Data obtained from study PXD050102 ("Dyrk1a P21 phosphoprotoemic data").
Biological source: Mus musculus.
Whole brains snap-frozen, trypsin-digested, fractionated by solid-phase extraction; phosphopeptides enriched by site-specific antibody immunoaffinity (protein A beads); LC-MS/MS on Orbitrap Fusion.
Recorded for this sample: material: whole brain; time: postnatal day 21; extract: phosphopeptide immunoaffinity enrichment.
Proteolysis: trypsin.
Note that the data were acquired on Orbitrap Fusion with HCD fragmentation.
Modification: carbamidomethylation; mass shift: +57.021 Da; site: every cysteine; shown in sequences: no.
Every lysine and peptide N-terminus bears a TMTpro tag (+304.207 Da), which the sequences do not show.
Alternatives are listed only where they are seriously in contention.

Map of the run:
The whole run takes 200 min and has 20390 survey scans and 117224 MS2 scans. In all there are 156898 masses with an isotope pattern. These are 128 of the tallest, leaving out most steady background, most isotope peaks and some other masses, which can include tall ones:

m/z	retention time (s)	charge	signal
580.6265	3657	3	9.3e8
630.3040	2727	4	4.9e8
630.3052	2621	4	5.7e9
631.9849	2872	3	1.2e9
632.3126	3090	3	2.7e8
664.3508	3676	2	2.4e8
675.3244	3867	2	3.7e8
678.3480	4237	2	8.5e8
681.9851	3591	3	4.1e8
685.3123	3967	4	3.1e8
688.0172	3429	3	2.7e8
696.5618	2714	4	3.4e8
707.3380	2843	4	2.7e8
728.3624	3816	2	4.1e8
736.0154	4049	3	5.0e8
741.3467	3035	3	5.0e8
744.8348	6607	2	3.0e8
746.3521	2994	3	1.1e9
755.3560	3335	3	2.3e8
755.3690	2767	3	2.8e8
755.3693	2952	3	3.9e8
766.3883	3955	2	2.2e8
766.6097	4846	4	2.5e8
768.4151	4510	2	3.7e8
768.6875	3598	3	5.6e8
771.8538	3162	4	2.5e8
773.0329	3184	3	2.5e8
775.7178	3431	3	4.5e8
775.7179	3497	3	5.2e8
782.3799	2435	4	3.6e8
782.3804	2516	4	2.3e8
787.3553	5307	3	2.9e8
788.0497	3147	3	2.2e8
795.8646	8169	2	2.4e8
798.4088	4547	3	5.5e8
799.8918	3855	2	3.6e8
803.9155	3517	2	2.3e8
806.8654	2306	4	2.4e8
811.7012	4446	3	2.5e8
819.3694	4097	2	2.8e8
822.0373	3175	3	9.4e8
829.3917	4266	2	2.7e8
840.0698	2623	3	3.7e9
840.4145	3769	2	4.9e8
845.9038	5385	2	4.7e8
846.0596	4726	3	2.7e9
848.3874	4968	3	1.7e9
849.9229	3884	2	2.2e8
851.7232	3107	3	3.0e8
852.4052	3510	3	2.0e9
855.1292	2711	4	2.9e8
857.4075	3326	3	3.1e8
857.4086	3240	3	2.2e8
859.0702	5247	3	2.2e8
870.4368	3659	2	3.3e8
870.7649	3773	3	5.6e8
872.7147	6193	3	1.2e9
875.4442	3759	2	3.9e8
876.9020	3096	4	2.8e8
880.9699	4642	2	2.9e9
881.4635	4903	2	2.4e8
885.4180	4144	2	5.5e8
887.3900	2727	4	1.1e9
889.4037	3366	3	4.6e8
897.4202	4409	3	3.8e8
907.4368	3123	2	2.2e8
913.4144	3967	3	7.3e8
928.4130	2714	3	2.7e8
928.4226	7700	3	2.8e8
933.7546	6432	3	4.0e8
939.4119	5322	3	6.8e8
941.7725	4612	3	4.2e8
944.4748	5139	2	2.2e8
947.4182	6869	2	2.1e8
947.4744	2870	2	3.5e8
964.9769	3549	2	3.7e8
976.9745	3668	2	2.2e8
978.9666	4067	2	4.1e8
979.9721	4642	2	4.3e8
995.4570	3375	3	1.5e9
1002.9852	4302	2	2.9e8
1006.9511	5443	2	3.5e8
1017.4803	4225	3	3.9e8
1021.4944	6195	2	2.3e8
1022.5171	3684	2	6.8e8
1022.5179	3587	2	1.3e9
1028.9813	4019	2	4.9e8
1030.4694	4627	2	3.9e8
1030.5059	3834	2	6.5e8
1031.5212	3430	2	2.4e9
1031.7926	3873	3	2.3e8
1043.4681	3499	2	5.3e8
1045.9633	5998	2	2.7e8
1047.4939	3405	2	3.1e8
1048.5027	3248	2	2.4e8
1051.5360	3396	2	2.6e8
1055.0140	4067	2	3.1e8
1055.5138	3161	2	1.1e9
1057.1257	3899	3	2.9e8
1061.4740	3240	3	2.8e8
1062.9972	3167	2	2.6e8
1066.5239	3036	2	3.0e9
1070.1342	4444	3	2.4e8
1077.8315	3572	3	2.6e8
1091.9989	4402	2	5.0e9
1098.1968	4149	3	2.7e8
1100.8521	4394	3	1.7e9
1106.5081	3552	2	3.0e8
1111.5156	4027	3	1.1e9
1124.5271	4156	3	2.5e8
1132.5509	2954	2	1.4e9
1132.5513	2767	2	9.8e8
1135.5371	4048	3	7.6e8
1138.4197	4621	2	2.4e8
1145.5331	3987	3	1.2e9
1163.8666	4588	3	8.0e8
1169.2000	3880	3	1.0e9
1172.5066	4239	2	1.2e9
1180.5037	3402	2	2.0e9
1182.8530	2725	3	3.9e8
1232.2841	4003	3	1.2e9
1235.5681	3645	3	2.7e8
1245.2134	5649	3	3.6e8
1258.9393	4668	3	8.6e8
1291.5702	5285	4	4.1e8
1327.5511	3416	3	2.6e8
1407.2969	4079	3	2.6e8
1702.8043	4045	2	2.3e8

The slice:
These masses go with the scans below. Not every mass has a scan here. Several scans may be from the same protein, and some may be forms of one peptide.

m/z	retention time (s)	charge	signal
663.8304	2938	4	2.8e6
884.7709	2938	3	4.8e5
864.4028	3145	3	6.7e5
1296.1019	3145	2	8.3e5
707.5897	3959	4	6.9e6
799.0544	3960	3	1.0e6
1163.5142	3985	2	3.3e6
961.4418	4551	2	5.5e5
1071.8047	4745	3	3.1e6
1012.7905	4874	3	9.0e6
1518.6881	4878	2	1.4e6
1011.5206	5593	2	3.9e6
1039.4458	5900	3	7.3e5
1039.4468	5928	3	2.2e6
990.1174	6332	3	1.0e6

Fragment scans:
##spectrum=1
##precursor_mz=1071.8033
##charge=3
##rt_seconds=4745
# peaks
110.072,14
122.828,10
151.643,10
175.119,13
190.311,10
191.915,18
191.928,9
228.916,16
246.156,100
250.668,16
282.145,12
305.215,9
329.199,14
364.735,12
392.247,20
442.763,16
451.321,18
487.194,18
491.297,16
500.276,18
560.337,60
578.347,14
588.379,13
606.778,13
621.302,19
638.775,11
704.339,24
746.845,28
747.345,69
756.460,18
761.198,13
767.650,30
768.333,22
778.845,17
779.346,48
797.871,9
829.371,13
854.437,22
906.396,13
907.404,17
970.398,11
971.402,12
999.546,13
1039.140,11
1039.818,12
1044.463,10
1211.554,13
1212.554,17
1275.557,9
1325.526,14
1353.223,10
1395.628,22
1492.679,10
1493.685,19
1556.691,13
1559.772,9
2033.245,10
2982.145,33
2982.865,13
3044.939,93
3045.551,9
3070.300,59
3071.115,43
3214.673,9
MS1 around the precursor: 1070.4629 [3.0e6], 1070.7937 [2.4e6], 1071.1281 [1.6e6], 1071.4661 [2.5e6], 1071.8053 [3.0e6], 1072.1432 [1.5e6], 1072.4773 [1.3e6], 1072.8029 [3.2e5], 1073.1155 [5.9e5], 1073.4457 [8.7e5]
Peak assignments:
175.119: y(1)
246.156: y(2)
621.302: y(5)
768.333: y(6)
970.398: y(8)
1275.557: y(11)
1556.691: y(14)
778.845: y(14)++
829.371: y(15)++
392.247: b(1)
854.437: b(5)
704.339: y(6)-CH4SO
906.396: y(8)-CH4SO
1211.554: y(11)-CH4SO
1395.628: y(13)-CH4SO
1492.679: y(14)-CH4SO
746.845: y(14)-CH4SO++
560.337: b(3)-H3PO4
756.460: b(5)-H3PO4
999.546: b(7)-H3PO4
282.145: int PPS
110.072: Imm-H
305.215: tag ion
747.345: y(14)-CH4SO++ M+1
779.346: y(14)++ M+1
907.404: y(8)-CH4SO M+1
971.402: y(8) M+1
1212.554: y(11)-CH4SO M+1
1493.685: y(14)-CH4SO M+1
Rank 1: SVS(ph)PVQDLDDDTPPSPAHSDM(ox)PYDAR isolated at M+1
Reliability: probable

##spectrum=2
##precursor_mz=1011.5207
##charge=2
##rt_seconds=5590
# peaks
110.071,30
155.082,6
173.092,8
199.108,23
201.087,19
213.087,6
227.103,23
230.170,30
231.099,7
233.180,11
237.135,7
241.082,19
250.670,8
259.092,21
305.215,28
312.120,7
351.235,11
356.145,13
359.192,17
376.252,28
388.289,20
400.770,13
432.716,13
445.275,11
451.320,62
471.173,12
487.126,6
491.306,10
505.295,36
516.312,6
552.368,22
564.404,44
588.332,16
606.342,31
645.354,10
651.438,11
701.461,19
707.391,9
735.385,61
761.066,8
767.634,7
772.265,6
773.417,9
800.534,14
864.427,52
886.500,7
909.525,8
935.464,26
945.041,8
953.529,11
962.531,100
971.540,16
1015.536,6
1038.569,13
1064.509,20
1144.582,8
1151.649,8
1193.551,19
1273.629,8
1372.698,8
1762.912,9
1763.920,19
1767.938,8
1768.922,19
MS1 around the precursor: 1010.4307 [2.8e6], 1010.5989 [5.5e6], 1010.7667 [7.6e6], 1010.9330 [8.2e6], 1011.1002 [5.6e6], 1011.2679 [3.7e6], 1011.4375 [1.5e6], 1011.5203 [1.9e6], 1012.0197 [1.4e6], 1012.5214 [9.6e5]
Peak assignments:
451.320: y(1)
552.368: y(2)
651.438: y(3)
909.525: y(5)
1038.569: y(6)
1151.649: y(7)
376.252: b(1)
445.275: b(2)-H3PO4
516.312: b(3)-H3PO4
645.354: b(4)-H3PO4
773.417: b(5)-H3PO4
886.500: b(6)-H3PO4
1015.536: b(7)-H3PO4
1144.582: b(8)-H3PO4
1273.629: b(9)-H3PO4
1372.698: b(10)-H3PO4
962.531: precursor-H3PO4++
305.215: tag ion
Rank 1: AS(ph)AEQIEEEVTK
Reliability: confident

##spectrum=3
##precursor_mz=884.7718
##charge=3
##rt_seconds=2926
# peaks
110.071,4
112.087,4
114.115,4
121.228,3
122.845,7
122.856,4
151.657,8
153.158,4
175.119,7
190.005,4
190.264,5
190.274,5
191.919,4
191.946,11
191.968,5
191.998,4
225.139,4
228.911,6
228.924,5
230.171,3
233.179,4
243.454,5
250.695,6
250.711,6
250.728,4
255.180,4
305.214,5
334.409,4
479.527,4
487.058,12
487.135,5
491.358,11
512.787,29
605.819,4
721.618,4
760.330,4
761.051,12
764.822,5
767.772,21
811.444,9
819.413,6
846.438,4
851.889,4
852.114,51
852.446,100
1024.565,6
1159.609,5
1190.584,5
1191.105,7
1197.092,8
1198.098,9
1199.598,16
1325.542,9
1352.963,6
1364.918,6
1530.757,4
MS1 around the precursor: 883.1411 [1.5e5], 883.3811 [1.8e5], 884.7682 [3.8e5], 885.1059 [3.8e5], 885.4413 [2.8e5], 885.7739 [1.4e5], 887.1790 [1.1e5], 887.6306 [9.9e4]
Peak assignments:
175.119: y(1)
811.444: y(7)
1024.565: y(9)
512.787: y(9)++
605.819: y(11)++
819.413: b(5)
1530.757: b(12)-H3PO4
852.114: precursor-H3PO4+++
110.071: Imm-H
112.087: Imm-R-NH3
305.214: tag ion
852.446: precursor-H3PO4+++ M+1
Rank 1: QEGAET(ph)LELSADGRPVTTHTR
Reliability: possible
Next best: QEGAETLELS(ph)ADGRPVTTHTR, unlikely

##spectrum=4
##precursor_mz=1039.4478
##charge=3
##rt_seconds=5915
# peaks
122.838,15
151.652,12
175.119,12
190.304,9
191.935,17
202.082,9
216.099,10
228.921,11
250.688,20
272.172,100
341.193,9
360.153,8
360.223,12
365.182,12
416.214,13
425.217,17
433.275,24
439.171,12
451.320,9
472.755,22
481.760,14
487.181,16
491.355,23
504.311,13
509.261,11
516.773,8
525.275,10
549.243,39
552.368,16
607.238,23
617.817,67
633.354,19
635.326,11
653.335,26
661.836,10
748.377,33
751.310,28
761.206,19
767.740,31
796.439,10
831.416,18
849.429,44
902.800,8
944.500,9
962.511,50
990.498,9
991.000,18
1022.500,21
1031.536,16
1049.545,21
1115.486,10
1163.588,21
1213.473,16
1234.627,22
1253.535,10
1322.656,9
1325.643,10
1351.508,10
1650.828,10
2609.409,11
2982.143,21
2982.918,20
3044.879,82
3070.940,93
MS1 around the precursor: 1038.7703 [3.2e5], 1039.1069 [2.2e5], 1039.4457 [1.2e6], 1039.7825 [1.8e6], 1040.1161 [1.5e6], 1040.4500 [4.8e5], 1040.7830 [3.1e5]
Peak assignments:
175.119: y(1)
272.172: y(2)
439.171: y(3)
751.310: y(6)
1213.473: y(10)
607.238: y(10)++
433.275: b(1)
504.311: b(2)
633.354: b(3)
748.377: b(4)
849.429: b(5)
962.511: b(6)
1049.545: b(7)
1163.588: b(8)
1234.627: b(9)
341.193: y(3)-H3PO4
653.335: y(6)-H3PO4
1115.486: y(10)-H3PO4
831.416: b(5)-H2O
944.500: b(6)-H2O
1031.536: b(7)-H2O
360.153: int SNAS
416.214: int TISN
Rank 1: QAEDTISNASSQLSS(ph)PPTS(ph)PQSS(ph)PR
Reliability: likely
Next best: QAEDTISNASSQLS(ph)SPPTS(ph)PQSS(ph)PR, unlikely; QAEDTISNASSQLSS(ph)PPT(ph)SPQSS(ph)PR, unlikely; QAEDTISNASS(ph)QLSSPPTS(ph)PQSS(ph)PR, unlikely

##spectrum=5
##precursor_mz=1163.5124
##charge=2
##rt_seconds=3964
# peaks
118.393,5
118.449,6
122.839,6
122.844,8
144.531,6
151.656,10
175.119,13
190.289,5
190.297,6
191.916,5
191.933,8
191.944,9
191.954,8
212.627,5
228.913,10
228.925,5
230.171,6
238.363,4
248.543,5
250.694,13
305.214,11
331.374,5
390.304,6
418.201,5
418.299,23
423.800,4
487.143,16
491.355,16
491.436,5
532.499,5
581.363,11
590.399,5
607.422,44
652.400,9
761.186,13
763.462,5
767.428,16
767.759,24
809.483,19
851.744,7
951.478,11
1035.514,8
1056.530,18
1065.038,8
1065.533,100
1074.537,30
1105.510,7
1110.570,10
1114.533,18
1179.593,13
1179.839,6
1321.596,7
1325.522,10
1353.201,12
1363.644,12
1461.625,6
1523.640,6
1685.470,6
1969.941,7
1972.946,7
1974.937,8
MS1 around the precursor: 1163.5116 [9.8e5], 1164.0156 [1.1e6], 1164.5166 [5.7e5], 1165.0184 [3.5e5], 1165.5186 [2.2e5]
Peak assignments:
175.119: y(1)
607.422: y(2)
809.483: y(4)
1110.570: y(7)
418.299: b(1)
581.363: b(2)
652.400: b(3)
767.428: b(4)
590.399: y(2)-NH3
1179.593: y(8)-H3PO4
1461.625: y(10)-H3PO4
951.478: b(6)-H3PO4
390.304: a(1)
1114.533: precursor-H3PO4++
305.214: tag ion
Rank 1: LYADS(ph)DS(ph)GEDSDKR
Reliability: confident

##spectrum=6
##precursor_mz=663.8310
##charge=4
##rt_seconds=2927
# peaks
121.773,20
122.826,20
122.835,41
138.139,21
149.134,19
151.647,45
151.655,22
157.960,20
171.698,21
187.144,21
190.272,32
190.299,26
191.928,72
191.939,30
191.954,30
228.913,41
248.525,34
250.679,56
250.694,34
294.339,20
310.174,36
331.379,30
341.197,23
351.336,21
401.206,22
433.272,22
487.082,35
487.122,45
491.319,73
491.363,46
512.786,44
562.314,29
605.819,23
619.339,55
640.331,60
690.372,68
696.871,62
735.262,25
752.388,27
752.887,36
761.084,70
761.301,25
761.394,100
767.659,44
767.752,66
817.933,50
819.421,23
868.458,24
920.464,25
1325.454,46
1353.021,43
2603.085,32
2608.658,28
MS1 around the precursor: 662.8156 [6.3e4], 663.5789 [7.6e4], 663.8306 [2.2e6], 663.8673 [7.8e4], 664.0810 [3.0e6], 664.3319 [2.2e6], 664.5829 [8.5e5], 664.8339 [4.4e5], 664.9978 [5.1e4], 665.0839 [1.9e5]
Peak assignments:
512.786: y(9)++
605.819: y(11)++
433.272: b(1)
562.314: b(2)
619.339: b(3)
690.372: b(4)
819.421: b(5)
920.464: b(6)
640.331: y(12)-H3PO4++
696.871: y(13)-H3PO4++
761.394: y(14)-H3PO4++
817.933: y(15)-H3PO4++
868.458: y(16)-H3PO4++
Rank 1: QEGAETLELS(ph)ADGRPVTTHTR
Reliability: confident

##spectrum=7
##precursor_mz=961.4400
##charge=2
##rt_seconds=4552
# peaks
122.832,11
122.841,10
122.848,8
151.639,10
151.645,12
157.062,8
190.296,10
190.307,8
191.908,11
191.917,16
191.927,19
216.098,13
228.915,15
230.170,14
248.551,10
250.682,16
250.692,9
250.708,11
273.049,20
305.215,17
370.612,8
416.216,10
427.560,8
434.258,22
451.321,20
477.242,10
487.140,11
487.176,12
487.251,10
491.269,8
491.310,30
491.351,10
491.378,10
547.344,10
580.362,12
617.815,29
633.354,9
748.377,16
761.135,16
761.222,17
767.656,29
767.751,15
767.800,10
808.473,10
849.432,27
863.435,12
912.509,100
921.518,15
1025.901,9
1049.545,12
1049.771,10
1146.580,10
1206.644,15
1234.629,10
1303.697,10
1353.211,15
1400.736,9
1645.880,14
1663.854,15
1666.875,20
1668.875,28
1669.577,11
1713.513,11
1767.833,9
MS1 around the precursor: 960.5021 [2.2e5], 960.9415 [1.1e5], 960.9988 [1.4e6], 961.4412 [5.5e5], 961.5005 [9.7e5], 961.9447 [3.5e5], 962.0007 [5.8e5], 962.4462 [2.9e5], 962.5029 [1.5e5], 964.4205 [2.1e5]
Peak assignments:
273.049: y(2)
633.354: b(3)
748.377: b(4)
849.432: b(5)
1049.545: b(7)
1234.629: b(9)
416.216: y(4)-H3PO4
305.215: tag ion
Rank 1: QAEDTISNASSQLS(ph)S
Reliability: possible
Next best: QAEDTISNAS(ph)SQLSS, unlikely; QAEDTISNASS(ph)QLSS, unlikely; QAEDTISNASSQLSS(ph), unlikely

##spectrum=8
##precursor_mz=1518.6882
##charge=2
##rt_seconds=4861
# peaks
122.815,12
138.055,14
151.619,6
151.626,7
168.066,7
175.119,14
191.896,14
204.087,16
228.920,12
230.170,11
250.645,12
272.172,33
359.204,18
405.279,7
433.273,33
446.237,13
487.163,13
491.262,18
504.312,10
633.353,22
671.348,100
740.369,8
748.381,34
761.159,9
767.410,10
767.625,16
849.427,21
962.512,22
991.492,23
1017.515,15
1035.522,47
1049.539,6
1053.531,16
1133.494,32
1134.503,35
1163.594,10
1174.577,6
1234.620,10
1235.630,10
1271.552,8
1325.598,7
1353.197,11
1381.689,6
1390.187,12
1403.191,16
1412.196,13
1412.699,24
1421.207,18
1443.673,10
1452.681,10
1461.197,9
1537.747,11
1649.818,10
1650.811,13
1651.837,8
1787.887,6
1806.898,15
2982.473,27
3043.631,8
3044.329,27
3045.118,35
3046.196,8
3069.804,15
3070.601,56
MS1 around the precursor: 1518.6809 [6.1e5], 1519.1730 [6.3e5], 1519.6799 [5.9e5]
Peak assignments:
175.119: y(1)
272.172: y(2)
359.204: y(3)
446.237: y(4)
671.348: y(6)
1133.494: y(10)
433.273: b(1)
504.312: b(2)
633.353: b(3)
748.381: b(4)
849.427: b(5)
962.512: b(6)
1049.539: b(7)
1163.594: b(8)
1234.620: b(9)
1649.818: b(13)
740.369: y(7)-H3PO4
1035.522: y(10)-H3PO4
405.279: a(1)
1134.503: y(10) M+1
1235.630: b(9) M+1
1650.811: b(13) M+1
Rank 1: QAEDTISNASSQLSS(ph)PPTS(ph)PQSSPR
Reliability: probable
Next best: QAEDTISNAS(ph)SQLSSPPTS(ph)PQSSPR, unlikely

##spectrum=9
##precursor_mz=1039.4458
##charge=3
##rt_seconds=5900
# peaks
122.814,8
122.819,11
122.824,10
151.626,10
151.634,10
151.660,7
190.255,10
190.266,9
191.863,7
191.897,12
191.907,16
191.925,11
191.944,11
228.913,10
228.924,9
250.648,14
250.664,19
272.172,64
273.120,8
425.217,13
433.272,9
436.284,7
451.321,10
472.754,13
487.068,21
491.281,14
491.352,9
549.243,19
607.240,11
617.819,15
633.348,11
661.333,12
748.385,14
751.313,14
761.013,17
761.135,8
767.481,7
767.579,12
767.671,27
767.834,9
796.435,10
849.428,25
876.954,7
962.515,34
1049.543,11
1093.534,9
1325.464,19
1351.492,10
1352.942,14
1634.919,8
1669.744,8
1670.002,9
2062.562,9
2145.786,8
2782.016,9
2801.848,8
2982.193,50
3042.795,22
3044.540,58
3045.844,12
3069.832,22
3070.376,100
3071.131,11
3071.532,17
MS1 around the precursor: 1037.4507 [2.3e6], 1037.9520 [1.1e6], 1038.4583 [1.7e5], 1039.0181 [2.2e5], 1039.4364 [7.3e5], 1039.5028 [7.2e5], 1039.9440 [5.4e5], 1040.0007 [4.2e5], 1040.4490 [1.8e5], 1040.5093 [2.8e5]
Compared with scan 8, the neutral mass is about 79.95 Da heavier. The peaks in common include that scan's b(1), b(3), b(4), b(5), b(6), b(7) and y(2). Shifted by that mass: that scan's y(6) to 751.313.
Peak assignments:
272.172: y(2)
751.313: y(6)
607.240: y(10)++
433.272: b(1)
633.348: b(3)
748.385: b(4)
849.428: b(5)
962.515: b(6)
1049.543: b(7)
Rank 1: QAEDTISNASSQLSS(ph)PPTS(ph)PQSS(ph)PR
Reliability: possible
Next best: QAEDTISNASSQLS(ph)SPPTS(ph)PQSS(ph)PR, unlikely; QAEDTISNASSQLSS(ph)PPT(ph)SPQSS(ph)PR, unlikely

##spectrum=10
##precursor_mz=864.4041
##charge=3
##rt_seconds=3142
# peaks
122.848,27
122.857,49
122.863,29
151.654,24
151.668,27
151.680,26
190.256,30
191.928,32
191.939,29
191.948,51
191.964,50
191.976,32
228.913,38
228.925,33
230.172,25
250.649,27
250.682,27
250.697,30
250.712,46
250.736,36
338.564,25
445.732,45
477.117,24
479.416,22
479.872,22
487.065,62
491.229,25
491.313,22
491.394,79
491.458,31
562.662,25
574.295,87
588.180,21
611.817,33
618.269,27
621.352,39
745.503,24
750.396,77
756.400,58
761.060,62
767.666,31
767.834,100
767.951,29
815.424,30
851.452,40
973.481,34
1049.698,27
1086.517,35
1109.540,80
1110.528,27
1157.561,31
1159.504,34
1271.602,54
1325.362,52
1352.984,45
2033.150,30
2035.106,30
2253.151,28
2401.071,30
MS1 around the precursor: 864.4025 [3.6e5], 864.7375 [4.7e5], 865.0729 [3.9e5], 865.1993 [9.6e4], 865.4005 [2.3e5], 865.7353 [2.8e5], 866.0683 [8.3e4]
Peak assignments:
574.295: y(6)
621.352: b(4)
750.396: b(5)
1109.540: b(9)
756.400: y(8)-H3PO4
1086.517: y(11)-H3PO4
1157.561: y(12)-H3PO4
1271.602: y(13)-H3PO4
Rank 1: SAGTETGSNINANSELS(ph)PSAGSR
Reliability: probable

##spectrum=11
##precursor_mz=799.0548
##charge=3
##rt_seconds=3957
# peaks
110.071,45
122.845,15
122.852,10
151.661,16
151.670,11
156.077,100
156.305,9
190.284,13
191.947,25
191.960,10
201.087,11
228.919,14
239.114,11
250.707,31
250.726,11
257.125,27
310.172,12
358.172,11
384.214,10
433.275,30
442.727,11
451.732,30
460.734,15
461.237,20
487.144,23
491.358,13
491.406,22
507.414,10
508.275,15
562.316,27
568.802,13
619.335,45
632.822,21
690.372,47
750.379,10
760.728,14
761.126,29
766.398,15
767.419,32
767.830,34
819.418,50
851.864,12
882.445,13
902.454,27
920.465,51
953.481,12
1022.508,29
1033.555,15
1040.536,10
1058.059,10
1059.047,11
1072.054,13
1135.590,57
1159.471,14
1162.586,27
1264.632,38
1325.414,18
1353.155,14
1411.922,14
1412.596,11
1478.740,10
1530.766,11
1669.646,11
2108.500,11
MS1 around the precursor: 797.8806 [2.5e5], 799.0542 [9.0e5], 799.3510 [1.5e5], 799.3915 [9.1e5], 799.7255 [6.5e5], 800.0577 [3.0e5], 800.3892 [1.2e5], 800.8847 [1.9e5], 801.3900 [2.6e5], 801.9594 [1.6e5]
Compared with scan 6, this peptide measures about 257.15 Da lighter. Shared peaks include scan 6's b(1), b(2), b(3), b(4), b(5) and b(6). Moved by the same mass, divided by the ion's charge: that scan's y(9)++ to 384.214 (y(7)++ here).
Peak assignments:
156.077: y(1)
257.125: y(2)
358.172: y(3)
767.419: y(7)
384.214: y(7)++
882.445: y(8)
953.481: y(9)
433.275: b(1)
562.316: b(2)
619.335: b(3)
690.372: b(4)
819.418: b(5)
920.465: b(6)
1033.555: b(7)
1162.586: b(8)
239.114: y(2)-H2O
1022.508: y(10)-H3PO4
1135.590: y(11)-H3PO4
1264.632: y(12)-H3PO4
632.822: y(12)-H3PO4++
902.454: b(6)-H2O
1530.766: b(12)-H3PO4
766.398: precursor-H3PO4+++
201.087: int AE
110.071: Imm-H
Rank 1: QEGAETLELS(ph)ADGRPVTTH
Reliability: confident

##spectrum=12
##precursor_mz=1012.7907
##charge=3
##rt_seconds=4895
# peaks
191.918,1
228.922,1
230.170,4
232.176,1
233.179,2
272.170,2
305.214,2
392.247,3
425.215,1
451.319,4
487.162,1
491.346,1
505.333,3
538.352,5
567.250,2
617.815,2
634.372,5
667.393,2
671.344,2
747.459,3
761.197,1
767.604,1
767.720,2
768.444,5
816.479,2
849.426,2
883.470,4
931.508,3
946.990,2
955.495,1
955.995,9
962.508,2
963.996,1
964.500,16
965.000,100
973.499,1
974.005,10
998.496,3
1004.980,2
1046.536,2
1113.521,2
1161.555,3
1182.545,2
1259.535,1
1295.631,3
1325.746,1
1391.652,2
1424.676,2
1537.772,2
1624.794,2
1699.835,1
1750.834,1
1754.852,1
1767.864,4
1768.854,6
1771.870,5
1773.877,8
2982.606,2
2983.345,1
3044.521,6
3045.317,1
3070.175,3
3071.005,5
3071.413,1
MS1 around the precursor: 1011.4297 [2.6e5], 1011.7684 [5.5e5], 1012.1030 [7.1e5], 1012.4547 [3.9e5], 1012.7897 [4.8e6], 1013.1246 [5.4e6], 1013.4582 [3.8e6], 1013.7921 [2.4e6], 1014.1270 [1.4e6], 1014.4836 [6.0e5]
Peak assignments:
272.170: y(2)
671.344: y(6)
567.250: y(10)++
849.426: b(5)
962.508: b(6)
1391.652: b(11)-NH3
305.214: tag ion
Rank 1: QAEDTISNASSQLSS(ph)PPTS(ph)PQSSPR
Reliability: unlikely
Next best: QAEDTISNASSQLS(ph)SPPTS(ph)PQSSPR, unlikely

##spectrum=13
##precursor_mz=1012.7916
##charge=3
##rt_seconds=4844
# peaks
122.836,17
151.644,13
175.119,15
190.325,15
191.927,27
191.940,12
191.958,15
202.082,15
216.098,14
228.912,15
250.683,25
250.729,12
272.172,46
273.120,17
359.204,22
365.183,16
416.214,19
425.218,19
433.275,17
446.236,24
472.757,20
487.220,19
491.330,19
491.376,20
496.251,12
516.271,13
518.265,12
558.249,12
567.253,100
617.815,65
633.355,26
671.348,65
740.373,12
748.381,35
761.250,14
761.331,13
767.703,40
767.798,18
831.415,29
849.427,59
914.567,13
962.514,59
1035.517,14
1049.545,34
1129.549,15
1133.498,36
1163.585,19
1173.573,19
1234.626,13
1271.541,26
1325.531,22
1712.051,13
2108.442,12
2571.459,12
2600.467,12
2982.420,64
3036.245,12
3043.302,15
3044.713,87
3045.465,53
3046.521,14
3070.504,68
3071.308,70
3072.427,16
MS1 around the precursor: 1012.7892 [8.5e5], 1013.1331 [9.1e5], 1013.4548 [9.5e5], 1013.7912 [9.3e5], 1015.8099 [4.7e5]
Same neutral mass as scan 8, in a different charge state and at about the same time. Shared peaks include that scan's b(8), b(9), y(1), y(2), y(3), y(4), y(6) and y(10).
Peak assignments:
175.119: y(1)
272.172: y(2)
359.204: y(3)
446.236: y(4)
671.348: y(6)
1133.498: y(10)
567.253: y(10)++
433.275: b(1)
633.355: b(3)
748.381: b(4)
849.427: b(5)
962.514: b(6)
1049.545: b(7)
1163.585: b(8)
1234.626: b(9)
740.373: y(7)-H3PO4
1035.517: y(10)-H3PO4
518.265: y(10)-H3PO4++
558.249: y(10)-H2O++
831.415: b(5)-H2O
273.120: int SNA
416.214: int TISN
Rank 1: QAEDTISNASSQLSS(ph)PPTS(ph)PQSSPR
Reliability: likely
Next best: QAEDTISNASSQLS(ph)SPPTS(ph)PQSSPR, unlikely; QAEDTISNASS(ph)QLSSPPTS(ph)PQSSPR, unlikely

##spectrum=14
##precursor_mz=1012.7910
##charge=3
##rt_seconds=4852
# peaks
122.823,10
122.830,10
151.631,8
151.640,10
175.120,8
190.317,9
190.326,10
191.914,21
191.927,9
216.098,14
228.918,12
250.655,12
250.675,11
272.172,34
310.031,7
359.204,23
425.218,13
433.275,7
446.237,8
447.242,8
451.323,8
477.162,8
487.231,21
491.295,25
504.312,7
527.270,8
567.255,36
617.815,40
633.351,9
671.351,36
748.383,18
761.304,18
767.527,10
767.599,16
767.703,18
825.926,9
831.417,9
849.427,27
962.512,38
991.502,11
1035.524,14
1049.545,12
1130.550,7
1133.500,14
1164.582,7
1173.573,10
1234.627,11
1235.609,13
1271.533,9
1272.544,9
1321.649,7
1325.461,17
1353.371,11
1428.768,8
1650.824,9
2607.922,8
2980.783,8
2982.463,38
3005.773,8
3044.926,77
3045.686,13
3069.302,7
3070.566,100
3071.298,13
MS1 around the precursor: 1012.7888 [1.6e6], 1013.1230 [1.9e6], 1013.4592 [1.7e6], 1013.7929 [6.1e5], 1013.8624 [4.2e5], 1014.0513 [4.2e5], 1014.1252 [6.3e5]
Same neutral mass as scan 8, at another charge and at about the same time. Recurring here: scan 8's b(7), b(9), y(1), y(2), y(3), y(4), y(6) and y(10).
Peak assignments:
175.120: y(1)
272.172: y(2)
359.204: y(3)
446.237: y(4)
671.351: y(6)
1133.500: y(10)
567.255: y(10)++
433.275: b(1)
504.312: b(2)
633.351: b(3)
748.383: b(4)
849.427: b(5)
962.512: b(6)
1049.545: b(7)
1234.627: b(9)
1321.649: b(10)
1035.524: y(10)-H3PO4
831.417: b(5)-H2O
Rank 1: QAEDTISNASSQLSS(ph)PPTS(ph)PQSSPR
Reliability: likely
Next best: QAEDTISNASSQLS(ph)SPPTS(ph)PQSSPR, unlikely; QAEDTISNASSQLSS(ph)PPT(ph)SPQSSPR, unlikely

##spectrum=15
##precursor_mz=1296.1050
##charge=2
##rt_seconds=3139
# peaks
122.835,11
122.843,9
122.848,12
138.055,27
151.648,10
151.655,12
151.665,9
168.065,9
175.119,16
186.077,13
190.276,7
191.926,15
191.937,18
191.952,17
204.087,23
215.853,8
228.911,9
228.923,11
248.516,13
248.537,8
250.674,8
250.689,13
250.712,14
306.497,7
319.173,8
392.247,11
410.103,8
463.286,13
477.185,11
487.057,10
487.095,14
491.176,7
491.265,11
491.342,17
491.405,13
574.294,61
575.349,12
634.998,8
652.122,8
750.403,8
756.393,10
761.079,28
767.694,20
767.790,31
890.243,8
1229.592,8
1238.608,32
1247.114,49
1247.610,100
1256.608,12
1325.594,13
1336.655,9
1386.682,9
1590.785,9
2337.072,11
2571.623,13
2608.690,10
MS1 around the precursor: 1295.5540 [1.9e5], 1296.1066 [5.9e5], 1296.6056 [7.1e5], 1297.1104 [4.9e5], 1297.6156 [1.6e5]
Peak assignments:
175.119: y(1)
319.173: y(3)
574.294: y(6)
392.247: b(1)
463.286: b(2)
750.403: b(5)
1336.655: b(11)
756.393: y(8)-H3PO4
1590.785: b(14)-H2O
1247.114: precursor-H3PO4++
1247.610: precursor-H3PO4++ M+1
Rank 1: SAGTETGSNINANSELS(ph)PSAGSR
Reliability: likely

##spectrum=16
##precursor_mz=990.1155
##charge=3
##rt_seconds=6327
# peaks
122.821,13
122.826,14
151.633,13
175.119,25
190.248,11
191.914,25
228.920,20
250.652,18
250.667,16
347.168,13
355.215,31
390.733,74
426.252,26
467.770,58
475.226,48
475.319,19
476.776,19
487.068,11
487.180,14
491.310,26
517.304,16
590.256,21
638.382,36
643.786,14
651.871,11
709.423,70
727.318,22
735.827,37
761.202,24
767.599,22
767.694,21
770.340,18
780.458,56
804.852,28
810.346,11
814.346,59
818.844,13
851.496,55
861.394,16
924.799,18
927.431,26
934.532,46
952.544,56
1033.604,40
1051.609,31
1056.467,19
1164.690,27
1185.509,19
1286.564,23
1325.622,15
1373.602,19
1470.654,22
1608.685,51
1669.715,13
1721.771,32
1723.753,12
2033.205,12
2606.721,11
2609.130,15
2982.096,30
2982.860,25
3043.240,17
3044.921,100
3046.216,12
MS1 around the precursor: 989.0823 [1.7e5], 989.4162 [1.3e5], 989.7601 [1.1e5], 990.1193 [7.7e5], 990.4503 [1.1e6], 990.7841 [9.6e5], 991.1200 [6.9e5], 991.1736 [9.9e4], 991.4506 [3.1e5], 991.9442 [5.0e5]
Peak assignments:
175.119: y(1)
347.168: y(3)
475.226: y(4)
590.256: y(5)
727.318: y(6)
814.346: y(7)
927.431: y(8)
1056.467: y(9)
1185.509: y(10)
1286.564: y(11)
643.786: y(11)++
1373.602: y(12)
1470.654: y(13)
735.827: y(13)++
475.319: b(2)
638.382: b(3)
709.423: b(4)
780.458: b(5)
851.496: b(6)
952.544: b(7)
1051.609: b(8)
1164.690: b(9)
770.340: y(14)-H3PO4++
934.532: b(7)-H2O
1033.604: b(8)-H2O
Rank 1: GLYAAATVIS(ph)S(ph)PSTEELSHDQGDR
Reliability: confident

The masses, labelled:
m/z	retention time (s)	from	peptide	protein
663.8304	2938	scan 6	QEGAETLELS(ph)ADGRPVTTHTR	Slc17a7
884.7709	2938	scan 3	QEGAET(ph)LELSADGRPVTTHTR (site uncertain)	Slc17a7
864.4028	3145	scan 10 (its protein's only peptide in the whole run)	SAGTETGSNINANSELS(ph)PSAGSR	Pds5a (rests on one peptide)
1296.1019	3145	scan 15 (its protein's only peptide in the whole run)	SAGTETGSNINANSELS(ph)PSAGSR (uncertain)	Pds5a, if the peptide is right (rests on one peptide)
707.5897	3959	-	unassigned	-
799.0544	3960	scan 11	QEGAETLELS(ph)ADGRPVTTH	Slc17a7
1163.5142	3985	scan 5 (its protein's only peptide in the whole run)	LYADS(ph)DS(ph)GEDSDKR	Kif1c (rests on one peptide)
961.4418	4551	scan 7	QAEDTISNASSQLS(ph)S (site uncertain)	Rapgef2
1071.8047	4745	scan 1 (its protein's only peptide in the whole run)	SVS(ph)PVQDLDDDTPPSPAHSDM(ox)PYDAR isolated at M+1	Foxn3 (rests on one peptide)
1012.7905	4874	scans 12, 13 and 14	QAEDTISNASSQLSS(ph)PPTS(ph)PQSSPR (site uncertain)	Rapgef2
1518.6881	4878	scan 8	QAEDTISNASSQLSS(ph)PPTS(ph)PQSSPR (site uncertain)	Rapgef2
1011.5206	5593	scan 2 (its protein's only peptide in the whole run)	AS(ph)AEQIEEEVTK	Hars1 (rests on one peptide)
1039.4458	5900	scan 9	QAEDTISNASSQLSS(ph)PPTS(ph)PQSS(ph)PR (uncertain)	Rapgef2, if the peptide is right
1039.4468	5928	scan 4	QAEDTISNASSQLSS(ph)PPTS(ph)PQSS(ph)PR (site uncertain)	Rapgef2
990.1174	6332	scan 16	GLYAAATVIS(ph)S(ph)PSTEELSHDQGDR	Rapgef2

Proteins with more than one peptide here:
- Scans 3, 6 and 11: 2 peptides of Vesicular glutamate transporter 1 (Slc17a7, Q3TXX4). These scans cover residues 27-47 of its 560 residues.
- Scans 4, 7, 8, 13, 14 and 16: 3 peptides of Rap guanine nucleotide exchange factor 2 (Rapgef2, Q8CHG7). These scans cover residues 1101-1125 and 1212-1235 of its 1496 residues. Scans 9 and 12 may belong here too.